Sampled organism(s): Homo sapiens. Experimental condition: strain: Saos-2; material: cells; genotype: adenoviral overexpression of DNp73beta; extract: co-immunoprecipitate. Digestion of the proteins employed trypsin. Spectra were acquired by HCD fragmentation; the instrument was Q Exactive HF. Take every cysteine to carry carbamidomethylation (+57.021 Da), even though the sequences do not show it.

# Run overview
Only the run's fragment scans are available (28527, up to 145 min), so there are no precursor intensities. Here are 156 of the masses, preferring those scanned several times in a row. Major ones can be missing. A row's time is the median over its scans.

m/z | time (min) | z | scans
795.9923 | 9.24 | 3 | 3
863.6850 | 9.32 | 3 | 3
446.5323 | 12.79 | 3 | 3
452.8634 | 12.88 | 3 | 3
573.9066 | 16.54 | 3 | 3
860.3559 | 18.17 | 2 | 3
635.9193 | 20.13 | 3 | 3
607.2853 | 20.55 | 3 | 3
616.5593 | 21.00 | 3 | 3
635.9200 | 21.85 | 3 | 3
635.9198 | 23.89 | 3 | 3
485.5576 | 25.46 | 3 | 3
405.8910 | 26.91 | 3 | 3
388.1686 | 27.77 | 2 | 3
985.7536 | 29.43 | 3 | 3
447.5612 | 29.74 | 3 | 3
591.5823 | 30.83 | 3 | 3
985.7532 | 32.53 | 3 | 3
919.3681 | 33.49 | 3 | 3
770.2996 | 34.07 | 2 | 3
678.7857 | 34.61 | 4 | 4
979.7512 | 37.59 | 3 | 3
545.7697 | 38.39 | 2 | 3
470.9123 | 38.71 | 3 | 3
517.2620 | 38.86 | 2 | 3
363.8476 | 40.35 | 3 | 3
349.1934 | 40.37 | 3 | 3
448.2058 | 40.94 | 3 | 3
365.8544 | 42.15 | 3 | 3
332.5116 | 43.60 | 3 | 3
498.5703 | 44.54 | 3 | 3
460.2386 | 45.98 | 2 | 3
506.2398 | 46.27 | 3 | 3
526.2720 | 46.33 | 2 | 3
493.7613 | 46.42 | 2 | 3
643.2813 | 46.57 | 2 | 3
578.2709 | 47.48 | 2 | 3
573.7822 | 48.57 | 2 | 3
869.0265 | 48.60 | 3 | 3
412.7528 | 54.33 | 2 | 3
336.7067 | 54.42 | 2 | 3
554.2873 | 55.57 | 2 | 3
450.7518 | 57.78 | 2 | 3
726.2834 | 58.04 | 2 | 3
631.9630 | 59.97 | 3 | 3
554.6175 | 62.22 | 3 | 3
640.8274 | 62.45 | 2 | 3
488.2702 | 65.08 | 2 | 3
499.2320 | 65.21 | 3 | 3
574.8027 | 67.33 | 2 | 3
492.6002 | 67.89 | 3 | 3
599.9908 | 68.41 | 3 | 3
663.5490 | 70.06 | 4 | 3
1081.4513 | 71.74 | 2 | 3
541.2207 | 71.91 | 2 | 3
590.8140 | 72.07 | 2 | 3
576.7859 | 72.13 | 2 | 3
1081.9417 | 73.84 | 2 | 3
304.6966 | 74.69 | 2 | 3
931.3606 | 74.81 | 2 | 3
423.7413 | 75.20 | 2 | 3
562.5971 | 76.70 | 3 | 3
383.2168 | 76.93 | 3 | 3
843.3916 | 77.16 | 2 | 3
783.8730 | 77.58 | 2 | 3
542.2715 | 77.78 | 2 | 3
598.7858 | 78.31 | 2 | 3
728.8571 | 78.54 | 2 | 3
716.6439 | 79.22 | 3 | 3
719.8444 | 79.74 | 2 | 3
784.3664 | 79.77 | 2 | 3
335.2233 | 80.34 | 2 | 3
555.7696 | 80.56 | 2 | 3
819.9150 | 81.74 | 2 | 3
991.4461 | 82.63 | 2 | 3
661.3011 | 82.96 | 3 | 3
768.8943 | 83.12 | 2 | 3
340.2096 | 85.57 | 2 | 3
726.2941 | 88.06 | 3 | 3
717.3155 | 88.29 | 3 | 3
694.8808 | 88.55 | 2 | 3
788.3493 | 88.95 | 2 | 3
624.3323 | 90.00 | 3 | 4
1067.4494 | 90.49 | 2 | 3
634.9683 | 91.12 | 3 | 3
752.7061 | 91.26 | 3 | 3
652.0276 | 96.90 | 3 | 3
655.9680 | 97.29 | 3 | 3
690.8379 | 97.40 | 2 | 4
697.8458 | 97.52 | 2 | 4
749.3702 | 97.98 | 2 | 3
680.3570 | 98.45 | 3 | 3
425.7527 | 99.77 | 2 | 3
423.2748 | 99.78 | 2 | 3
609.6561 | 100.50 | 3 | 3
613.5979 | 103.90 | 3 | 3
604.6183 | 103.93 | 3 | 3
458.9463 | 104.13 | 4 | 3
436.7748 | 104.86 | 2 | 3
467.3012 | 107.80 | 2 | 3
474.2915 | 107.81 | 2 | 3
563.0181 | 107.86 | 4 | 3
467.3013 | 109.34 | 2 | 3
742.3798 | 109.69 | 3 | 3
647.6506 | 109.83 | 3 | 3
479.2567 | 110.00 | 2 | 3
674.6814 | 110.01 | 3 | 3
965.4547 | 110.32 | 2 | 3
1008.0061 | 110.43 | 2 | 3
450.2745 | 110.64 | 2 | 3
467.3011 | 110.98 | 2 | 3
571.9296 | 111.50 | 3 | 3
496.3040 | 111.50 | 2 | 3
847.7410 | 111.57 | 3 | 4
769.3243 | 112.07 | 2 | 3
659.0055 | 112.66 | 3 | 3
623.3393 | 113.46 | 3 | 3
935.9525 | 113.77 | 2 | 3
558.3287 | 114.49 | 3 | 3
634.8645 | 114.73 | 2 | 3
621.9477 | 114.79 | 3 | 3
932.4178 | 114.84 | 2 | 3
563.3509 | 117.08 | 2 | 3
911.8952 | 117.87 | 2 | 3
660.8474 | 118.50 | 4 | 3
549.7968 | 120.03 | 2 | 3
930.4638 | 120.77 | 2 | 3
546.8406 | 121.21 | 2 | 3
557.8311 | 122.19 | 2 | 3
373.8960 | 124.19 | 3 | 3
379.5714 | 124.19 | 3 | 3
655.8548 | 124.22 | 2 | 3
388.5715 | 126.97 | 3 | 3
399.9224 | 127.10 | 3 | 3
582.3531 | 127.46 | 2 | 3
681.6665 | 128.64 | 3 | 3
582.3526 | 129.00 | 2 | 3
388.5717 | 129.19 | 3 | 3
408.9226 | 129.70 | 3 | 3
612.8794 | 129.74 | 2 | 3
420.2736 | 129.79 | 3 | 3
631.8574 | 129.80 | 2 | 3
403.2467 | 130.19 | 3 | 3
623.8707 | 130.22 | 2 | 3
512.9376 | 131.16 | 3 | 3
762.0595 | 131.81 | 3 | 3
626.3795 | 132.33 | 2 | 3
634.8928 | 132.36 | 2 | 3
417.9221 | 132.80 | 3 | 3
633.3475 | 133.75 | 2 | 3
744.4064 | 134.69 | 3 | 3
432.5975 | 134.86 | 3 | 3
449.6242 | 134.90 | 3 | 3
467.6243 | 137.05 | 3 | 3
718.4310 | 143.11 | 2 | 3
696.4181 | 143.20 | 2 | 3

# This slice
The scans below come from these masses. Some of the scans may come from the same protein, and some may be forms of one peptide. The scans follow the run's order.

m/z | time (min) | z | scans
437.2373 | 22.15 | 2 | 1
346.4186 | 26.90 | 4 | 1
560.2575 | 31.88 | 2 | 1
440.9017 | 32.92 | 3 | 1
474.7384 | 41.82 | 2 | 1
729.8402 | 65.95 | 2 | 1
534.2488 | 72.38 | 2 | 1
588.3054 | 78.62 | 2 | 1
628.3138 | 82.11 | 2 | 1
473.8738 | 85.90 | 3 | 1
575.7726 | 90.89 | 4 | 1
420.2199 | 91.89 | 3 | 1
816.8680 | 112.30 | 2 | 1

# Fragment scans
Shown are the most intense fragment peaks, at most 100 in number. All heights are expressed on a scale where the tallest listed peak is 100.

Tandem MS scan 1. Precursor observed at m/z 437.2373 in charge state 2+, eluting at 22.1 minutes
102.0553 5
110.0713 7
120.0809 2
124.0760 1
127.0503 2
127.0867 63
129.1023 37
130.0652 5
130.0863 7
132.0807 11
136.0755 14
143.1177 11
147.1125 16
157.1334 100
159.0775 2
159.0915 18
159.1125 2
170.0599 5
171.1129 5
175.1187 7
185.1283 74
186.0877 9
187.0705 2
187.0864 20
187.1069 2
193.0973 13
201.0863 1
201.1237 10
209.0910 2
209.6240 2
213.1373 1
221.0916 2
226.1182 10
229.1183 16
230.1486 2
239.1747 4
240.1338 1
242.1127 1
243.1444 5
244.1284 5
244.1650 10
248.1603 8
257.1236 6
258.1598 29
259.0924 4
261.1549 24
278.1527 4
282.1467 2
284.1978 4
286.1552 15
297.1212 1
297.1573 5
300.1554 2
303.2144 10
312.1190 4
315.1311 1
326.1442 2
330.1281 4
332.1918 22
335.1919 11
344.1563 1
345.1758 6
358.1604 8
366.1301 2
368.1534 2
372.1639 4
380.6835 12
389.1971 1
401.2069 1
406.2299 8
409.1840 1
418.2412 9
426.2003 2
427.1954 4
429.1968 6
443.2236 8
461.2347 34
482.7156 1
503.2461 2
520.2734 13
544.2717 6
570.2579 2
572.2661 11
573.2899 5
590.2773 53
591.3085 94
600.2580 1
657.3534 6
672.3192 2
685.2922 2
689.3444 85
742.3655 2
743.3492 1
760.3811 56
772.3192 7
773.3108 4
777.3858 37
Assignments: 102.0553 -> imm(E) | 129.1023 -> y(1)-H2O | 130.0863 -> y(1)-NH3 | 143.1177 -> int. AV-CO | 147.1125 -> y(1) | 157.1334 -> a(2) | 171.1129 -> int. AV | 185.1283 -> b(2) | 201.0863 -> int. EA | 201.1237 -> int. VE-CO | 229.1183 -> int. VE | 243.1444 -> y(2)-H2O | 244.1284 -> y(2)-NH3 | 261.1549 -> y(2) | 282.1467 -> int. AVE-H2O | 284.1978 -> b(3) | 300.1554 -> int. AVE | 312.1190 -> int. EAQ[+0.9840]-H2O | 315.1311 -> int. AQ[+0.9840]N | 330.1281 -> int. EAQ[+0.9840] | 345.1758 -> y(6)++ | 429.1968 -> int. VEAQ[+0.9840] | 443.2236 -> y(4)-H2O | 461.2347 -> y(4) | 572.2661 -> y(5)-H2O | 590.2773 -> y(5) | 672.3192 -> y(6)-NH3 | 689.3444 -> y(6) | 742.3655 -> y(7)-H2O | 743.3492 -> y(7)-NH3 | 760.3811 -> y(7)
Top candidate: IAVEAQ[+0.9840]NK 0.95
Source protein: Nucleoprotein TPR (TPR, P12270)

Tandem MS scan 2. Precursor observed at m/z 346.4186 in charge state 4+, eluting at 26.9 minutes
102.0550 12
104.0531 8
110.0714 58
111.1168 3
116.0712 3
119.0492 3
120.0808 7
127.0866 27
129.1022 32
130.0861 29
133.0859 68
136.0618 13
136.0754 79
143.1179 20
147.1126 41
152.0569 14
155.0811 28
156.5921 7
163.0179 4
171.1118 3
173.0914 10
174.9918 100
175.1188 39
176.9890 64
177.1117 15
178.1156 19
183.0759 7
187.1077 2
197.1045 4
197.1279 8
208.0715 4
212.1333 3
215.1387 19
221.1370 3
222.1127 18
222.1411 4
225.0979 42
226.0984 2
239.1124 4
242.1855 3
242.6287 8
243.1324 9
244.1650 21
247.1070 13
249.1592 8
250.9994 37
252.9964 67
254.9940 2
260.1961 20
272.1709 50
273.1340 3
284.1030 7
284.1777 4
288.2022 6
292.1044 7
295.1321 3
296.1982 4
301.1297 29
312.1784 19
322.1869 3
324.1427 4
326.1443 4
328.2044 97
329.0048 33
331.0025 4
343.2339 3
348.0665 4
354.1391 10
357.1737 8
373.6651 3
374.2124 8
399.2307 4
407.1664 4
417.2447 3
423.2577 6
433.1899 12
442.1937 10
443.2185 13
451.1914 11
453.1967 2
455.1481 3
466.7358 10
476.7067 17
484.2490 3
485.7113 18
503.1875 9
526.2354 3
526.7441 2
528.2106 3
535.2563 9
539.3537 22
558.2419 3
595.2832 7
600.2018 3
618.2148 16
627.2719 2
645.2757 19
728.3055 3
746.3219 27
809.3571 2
Assignments: 102.0550 -> imm(E) | 104.0531 -> imm(M) | 110.0714 -> imm(H) | 156.5921 -> y(2)++ | 175.1188 -> y(1) | 215.1387 -> a(2) | 222.1127 -> y(3)++ | 243.1324 -> b(2) | 295.1321 -> y(7)+++ | 312.1784 -> y(2) | 324.1427 -> y(8)+++ | 326.1443 -> int. SHT | 373.6651 -> y(6)++ | 433.1899 -> y(7)-H2O++ | 442.1937 -> y(7)++ | 443.2185 -> y(3) | 476.7067 -> y(8)-H2O++ | 485.7113 -> y(8)++ | 526.2354 -> y(9)-H2O++ | 558.2419 -> y(4) | 627.2719 -> y(5)-H2O | 645.2757 -> y(5) | 728.3055 -> y(6)-H2O | 746.3219 -> y(6)
Top candidate: LEAVSHTSDMHR 0.99
Source protein: Adenylyl cyclase-associated protein 1 (CAP1, Q01518)

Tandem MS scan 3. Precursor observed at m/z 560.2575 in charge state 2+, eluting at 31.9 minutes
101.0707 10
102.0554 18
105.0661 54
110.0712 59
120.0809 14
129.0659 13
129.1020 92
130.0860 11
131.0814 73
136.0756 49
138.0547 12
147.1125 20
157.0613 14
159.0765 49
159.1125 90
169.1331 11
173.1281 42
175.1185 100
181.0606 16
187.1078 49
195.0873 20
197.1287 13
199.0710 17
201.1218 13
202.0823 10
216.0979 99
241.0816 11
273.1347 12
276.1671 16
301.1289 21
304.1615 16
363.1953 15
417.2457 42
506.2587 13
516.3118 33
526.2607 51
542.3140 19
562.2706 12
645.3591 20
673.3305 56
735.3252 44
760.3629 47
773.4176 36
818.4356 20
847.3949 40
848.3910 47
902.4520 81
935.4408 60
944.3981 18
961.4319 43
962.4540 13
Assignments: 120.0809 -> imm(F) | 131.0814 -> a(2) | 136.0756 -> imm(Y) | 159.0765 -> b(2) | 175.1185 -> y(1) | 276.1671 -> y(2) | 363.1953 -> y(3) | 526.2607 -> y(4) | 673.3305 -> y(5) | 760.3629 -> y(6) | 847.3949 -> y(7) | 961.4319 -> y(8)
Top candidate: SANSSFYSTR 0.99
Source protein: Nuclear mitotic apparatus protein 1 (NUMA1, Q14980)

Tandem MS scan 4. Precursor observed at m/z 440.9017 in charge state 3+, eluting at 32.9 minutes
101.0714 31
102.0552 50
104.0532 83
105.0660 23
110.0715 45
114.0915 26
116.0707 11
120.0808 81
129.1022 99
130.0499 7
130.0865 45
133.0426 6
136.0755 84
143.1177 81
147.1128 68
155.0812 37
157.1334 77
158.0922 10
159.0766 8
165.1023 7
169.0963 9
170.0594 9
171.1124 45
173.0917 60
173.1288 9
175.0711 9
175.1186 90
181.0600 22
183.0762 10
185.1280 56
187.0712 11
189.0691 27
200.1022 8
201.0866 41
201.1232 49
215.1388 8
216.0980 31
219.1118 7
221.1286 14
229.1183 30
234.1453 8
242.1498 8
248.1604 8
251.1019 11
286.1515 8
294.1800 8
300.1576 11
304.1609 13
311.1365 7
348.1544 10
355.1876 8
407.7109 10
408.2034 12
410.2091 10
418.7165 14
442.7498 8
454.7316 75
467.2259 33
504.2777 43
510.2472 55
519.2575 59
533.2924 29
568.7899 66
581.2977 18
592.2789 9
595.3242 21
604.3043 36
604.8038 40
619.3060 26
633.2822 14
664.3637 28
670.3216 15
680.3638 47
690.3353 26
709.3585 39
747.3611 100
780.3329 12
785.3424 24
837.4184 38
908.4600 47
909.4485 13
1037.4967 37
Compared with scan 1, the neutral mass is about 447.22 Da heavier. Recurring here: that scan's b(2). Shifted by that mass, divided by the ion's charge: scan 1's y(4) to 908.4600 (y(7) here), y(5) to 1037.4967 (y(8) here), y(6)++ to 568.7899 (y(9)++ here).
Assignments: 101.0714 -> imm(Q) | 102.0552 -> imm(E) | 136.0755 -> imm(Y) | 157.1334 -> a(2) | 158.0922 -> y(1)-NH3 | 175.1186 -> y(1) | 185.1280 -> b(2) | 286.1515 -> y(2)-H2O | 304.1609 -> y(2) | 355.1876 -> y(5)++ | 410.2091 -> y(6)-H2O++ | 454.7316 -> y(7)++ | 467.2259 -> y(3) | 510.2472 -> y(8)-H2O++ | 519.2575 -> y(8)++ | 568.7899 -> y(9)++ | 595.3242 -> y(4) | 604.3043 -> y(10)++ | 604.8038 -> y(10)++ isotope | 709.3585 -> y(5) | 837.4184 -> y(6) | 908.4600 -> y(7) | 1037.4967 -> y(8)
Top candidate: IAVEAQNKYER 0.99
Source protein: Nucleoprotein TPR (TPR, P12270)

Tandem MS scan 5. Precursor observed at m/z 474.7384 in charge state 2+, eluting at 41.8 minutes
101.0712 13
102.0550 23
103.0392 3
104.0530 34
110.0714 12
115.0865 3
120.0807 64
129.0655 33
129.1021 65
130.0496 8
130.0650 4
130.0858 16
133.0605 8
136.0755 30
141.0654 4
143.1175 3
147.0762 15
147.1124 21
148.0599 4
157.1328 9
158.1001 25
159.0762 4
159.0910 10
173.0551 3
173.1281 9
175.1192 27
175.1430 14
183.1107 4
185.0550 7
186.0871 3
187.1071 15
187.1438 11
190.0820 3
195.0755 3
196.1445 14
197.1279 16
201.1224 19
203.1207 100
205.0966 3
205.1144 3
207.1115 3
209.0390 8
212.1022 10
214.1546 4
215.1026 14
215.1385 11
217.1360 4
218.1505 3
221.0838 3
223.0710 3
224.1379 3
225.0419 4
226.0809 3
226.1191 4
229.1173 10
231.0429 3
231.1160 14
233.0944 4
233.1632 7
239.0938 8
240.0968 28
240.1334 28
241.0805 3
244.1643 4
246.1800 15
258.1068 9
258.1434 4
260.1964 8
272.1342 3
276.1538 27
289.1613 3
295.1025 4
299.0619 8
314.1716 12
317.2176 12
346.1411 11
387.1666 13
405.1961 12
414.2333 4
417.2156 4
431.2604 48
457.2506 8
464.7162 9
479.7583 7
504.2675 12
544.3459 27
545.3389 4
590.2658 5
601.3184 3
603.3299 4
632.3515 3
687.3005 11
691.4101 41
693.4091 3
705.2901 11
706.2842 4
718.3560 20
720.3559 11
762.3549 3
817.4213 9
Assignments: 102.0550 -> imm(E) | 104.0530 -> imm(M) | 130.0496 -> y(1)-H2O | 148.0599 -> y(1) | 203.1207 -> a(2) | 231.1160 -> b(2) | 258.1434 -> y(2)-H2O | 276.1538 -> y(2) | 314.1716 -> int. VDV | 346.1411 -> b(3) | 405.1961 -> y(3) | 504.2675 -> y(4) | 603.3299 -> y(5) | 718.3560 -> y(6) | 817.4213 -> y(7)
Top candidate: MVDVVEKE 0.95
Source protein: DNA replication licensing factor MCM7 (MCM7, P33993)

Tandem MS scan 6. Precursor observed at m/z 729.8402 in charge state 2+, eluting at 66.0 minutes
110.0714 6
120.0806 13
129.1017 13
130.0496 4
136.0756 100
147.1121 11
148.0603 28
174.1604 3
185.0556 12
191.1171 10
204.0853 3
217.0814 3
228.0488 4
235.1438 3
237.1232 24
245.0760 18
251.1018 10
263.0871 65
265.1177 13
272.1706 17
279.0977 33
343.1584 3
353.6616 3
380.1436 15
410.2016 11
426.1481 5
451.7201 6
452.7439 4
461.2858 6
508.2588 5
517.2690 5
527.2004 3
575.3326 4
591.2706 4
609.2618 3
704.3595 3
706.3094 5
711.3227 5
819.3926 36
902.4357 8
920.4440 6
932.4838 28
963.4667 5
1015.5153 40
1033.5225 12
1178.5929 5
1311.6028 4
Assignments: 110.0714 -> imm(H) | 130.0496 -> y(1)-H2O | 136.0756 -> imm(Y) | 148.0603 -> y(1) | 237.1232 -> int. TY-CO | 245.0760 -> y(2)-H2O | 251.1018 -> int. YD-CO | 263.0871 -> y(2) | 265.1177 -> int. TY | 279.0977 -> int. YD | 380.1436 -> int. TYD | 410.2016 -> b(7)++ | 426.1481 -> y(3) | 461.2858 -> b(4) | 508.2588 -> b(9)-H2O++ | 517.2690 -> b(9)++ | 527.2004 -> y(4) | 575.3326 -> b(5) | 704.3595 -> b(6) | 706.3094 -> int. PIHNED | 819.3926 -> b(7) | 932.4838 -> b(8) | 1015.5153 -> b(9)-H2O | 1033.5225 -> b(9) | 1178.5929 -> b(10)-H2O | 1311.6028 -> b(11)
Top candidate: IPIHNEDITYDE 0.99
Source protein: Protein TFG (TFG, Q92734)

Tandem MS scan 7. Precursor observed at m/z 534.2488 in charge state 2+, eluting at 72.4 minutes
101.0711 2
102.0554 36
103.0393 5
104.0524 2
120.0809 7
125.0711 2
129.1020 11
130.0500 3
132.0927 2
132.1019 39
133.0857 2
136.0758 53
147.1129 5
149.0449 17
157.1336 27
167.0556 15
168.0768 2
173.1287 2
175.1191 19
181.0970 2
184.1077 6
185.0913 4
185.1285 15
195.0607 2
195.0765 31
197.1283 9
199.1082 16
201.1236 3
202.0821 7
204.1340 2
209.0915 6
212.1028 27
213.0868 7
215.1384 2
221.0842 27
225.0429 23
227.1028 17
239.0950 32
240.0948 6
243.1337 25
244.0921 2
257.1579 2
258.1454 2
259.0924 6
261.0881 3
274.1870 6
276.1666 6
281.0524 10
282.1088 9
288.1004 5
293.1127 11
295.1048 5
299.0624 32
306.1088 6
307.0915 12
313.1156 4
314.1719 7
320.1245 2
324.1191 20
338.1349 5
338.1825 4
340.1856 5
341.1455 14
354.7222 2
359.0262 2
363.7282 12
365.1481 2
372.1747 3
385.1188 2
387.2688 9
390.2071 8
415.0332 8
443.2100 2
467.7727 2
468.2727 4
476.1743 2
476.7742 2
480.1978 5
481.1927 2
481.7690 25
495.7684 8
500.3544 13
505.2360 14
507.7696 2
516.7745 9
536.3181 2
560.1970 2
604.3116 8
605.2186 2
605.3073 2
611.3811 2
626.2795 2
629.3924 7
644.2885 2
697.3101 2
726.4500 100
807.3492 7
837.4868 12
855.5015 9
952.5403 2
Assignments: none made
Top candidate: unassigned
Seems to contain ions of: NPEPELLVR, charge 2, m/z 533.80; its peaks: 175.1191 -> y(1) | 212.1028 -> b(2) | 274.1870 -> y(2) | 341.1455 -> b(3) | 387.2688 -> y(3) | 500.3544 -> y(4) | 726.4500 -> y(6) | 952.5403 -> y(8)

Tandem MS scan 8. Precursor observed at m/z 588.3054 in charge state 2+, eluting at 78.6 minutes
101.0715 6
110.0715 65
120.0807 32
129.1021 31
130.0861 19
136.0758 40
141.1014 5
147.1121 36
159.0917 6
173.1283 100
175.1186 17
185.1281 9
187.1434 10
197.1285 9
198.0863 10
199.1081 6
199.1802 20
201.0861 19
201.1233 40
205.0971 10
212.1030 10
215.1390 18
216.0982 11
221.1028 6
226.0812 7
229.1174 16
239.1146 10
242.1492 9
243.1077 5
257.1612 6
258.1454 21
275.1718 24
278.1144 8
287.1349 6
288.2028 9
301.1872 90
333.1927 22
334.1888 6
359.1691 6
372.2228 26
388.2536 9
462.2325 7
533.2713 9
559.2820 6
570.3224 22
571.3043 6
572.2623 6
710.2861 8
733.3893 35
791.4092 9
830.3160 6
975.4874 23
Assignments: 101.0715 -> imm(Q) | 129.1021 -> y(1)-H2O | 130.0861 -> y(1)-NH3 | 147.1121 -> y(1) | 159.0917 -> imm(W) | 173.1283 -> a(2) | 201.1233 -> b(2) | 333.1927 -> y(2) | 462.2325 -> y(3) | 533.2713 -> y(4) | 733.3893 -> y(6) | 975.4874 -> y(8)
Top candidate: SLNQSLAEWK 0.90
Source protein: Sodium/potassium-transporting ATPase subunit beta-3 (ATP1B3, P54709)

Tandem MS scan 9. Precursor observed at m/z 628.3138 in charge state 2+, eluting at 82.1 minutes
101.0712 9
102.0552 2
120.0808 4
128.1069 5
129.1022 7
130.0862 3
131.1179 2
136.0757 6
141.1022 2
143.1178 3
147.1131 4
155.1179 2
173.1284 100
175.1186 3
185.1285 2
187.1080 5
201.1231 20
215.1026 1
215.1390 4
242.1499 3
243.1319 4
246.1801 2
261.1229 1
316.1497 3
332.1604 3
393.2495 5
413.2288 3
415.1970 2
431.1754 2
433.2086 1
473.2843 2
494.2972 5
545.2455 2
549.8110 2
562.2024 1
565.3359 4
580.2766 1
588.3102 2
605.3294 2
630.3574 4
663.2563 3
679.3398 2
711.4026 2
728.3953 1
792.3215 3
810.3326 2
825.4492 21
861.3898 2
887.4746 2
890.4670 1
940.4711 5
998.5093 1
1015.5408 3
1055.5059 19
Assignments: 120.0808 -> imm(F) | 129.1022 -> y(1)-H2O | 130.0862 -> y(1)-NH3 | 136.0757 -> imm(Y) | 147.1131 -> y(1) | 173.1284 -> a(2) | 187.1080 -> int. VD-CO | 201.1231 -> b(2) | 215.1026 -> int. VD | 246.1801 -> y(2) | 261.1229 -> int. PY | 316.1497 -> b(3) | 332.1604 -> int. PYA | 393.2495 -> y(3) | 413.2288 -> y(7)++ | 431.1754 -> b(4) | 433.2086 -> int. PYAT | 494.2972 -> y(4) | 565.3359 -> y(5) | 580.2766 -> int. PYATF | 679.3398 -> int. PYATFV | 728.3953 -> y(6) | 825.4492 -> y(7) | 940.4711 -> y(8) | 1055.5059 -> y(9)
Top candidate: TVDDPYATFVK 0.99
Source protein: Cofilin-1 (CFL1, P23528)

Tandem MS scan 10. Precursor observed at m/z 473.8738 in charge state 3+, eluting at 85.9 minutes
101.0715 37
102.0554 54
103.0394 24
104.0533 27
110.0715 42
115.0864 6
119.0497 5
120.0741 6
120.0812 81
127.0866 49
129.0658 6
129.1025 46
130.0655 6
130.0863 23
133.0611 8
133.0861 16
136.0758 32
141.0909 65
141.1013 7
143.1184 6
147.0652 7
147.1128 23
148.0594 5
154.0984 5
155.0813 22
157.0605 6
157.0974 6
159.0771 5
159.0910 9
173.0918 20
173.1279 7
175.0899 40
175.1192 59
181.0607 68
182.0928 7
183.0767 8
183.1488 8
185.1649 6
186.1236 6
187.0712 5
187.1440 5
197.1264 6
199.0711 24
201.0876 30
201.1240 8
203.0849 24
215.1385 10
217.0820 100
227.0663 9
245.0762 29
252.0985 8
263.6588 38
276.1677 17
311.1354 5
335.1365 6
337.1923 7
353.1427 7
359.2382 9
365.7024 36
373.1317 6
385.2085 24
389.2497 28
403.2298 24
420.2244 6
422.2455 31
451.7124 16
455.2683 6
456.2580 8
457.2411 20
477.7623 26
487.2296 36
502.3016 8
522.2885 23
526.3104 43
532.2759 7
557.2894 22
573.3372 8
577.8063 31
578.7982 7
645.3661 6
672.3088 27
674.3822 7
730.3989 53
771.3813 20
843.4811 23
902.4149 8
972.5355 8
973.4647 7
Assignments: 102.0554 -> a(1) | 104.0533 -> imm(M) | 110.0715 -> imm(H) | 129.1025 -> y(1)-H2O | 130.0863 -> y(1)-NH3 | 147.1128 -> y(1) | 217.0820 -> a(2) | 227.0663 -> b(2)-H2O | 245.0762 -> b(2) | 420.2244 -> y(3) | 451.7124 -> y(7)++ | 487.2296 -> y(8)++ | 557.2894 -> y(4) | 672.3088 -> y(5) | 771.3813 -> y(6) | 902.4149 -> y(7) | 973.4647 -> y(8)
Top candidate: EDAMAMVDHCLK 0.99
Source protein: Matrin-3 (MATR3, P43243)

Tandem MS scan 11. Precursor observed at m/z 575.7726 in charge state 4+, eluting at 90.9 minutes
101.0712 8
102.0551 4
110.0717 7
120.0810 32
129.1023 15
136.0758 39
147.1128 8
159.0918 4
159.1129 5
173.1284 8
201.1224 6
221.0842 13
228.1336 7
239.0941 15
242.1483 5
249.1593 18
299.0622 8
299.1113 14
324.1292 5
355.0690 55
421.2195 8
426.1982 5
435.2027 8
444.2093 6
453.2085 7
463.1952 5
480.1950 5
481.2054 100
Assignments: none made
Top candidate: none found

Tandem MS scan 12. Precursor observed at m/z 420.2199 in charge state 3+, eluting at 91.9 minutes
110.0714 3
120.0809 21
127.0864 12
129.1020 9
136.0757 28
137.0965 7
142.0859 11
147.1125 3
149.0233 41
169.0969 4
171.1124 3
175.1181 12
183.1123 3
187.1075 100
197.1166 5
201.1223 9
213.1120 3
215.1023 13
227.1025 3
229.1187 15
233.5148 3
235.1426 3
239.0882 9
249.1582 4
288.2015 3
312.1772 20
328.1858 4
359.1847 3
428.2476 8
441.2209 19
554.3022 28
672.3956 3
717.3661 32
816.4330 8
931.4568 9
Assignments: 110.0714 -> imm(H) | 136.0757 -> imm(Y) | 175.1181 -> y(1) | 187.1075 -> a(2) | 201.1223 -> int. LD-CO | 215.1023 -> b(2) | 229.1187 -> int. LD | 312.1772 -> y(2) | 328.1858 -> b(3) | 359.1847 -> y(5)++ | 441.2209 -> y(3) | 554.3022 -> y(4) | 717.3661 -> y(5) | 816.4330 -> y(6) | 931.4568 -> y(7)
Top candidate: DVLDVYIEHR 0.99
Source protein: DNA replication licensing factor MCM7 (MCM7, P33993)

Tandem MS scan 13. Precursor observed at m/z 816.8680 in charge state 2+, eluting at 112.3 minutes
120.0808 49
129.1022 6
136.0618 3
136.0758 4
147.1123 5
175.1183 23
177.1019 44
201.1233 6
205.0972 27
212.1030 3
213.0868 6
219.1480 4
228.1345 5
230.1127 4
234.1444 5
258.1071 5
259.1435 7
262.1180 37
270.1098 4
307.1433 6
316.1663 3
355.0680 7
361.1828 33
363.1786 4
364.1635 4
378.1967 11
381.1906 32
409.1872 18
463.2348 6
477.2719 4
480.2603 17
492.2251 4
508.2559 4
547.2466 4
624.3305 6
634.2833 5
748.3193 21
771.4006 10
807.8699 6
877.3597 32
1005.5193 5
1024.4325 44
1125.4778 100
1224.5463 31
Assignments: 120.0808 -> imm(F) | 175.1183 -> y(1) | 177.1019 -> a(2) | 201.1233 -> int. VT | 205.0972 -> b(2) | 258.1071 -> int. ADA | 262.1180 -> b(3) | 361.1828 -> y(3) | 381.1906 -> a(4) | 409.1872 -> b(4) | 480.2603 -> a(5) | 508.2559 -> b(5) | 547.2466 -> y(5) | 634.2833 -> y(6) | 748.3193 -> y(7) | 807.8699 -> precursor-H2O++ | 877.3597 -> y(8) | 1024.4325 -> y(9) | 1125.4778 -> y(10) | 1224.5463 -> y(11)
Top candidate: GFGFVTFENSADADR 0.99
Source protein: RNA binding protein fox-1 homolog 1 (RBFOX1, Q9NWB1) (or a close relative)

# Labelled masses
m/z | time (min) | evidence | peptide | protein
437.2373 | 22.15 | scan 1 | IAVEAQ[+0.9840]NK | TPR
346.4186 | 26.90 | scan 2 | LEAVSHTSDMHR | CAP1
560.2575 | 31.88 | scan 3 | SANSSFYSTR | NUMA1
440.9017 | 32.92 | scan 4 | IAVEAQNKYER | TPR
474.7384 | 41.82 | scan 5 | MVDVVEKE | MCM7
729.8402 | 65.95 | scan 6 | IPIHNEDITYDE | TFG
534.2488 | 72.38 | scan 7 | unlabelled | -
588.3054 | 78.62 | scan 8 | SLNQSLAEWK | ATP1B3
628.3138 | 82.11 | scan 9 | TVDDPYATFVK | CFL1
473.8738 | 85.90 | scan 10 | EDAMAMVDHCLK | MATR3
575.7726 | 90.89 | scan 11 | unlabelled | -
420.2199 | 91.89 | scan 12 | DVLDVYIEHR | MCM7
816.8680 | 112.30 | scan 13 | GFGFVTFENSADADR | RBFOX1 (or a close relative)

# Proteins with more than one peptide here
- Scans 1 and 4: 2 peptides of Nucleoprotein TPR (TPR, P12270). These scans cover residues 1074-1084 of its 2363 residues.
- Scans 5 and 12: 2 peptides of DNA replication licensing factor MCM7 (MCM7, P33993). These scans cover residues 97-106 and 621-628 of its 719 residues.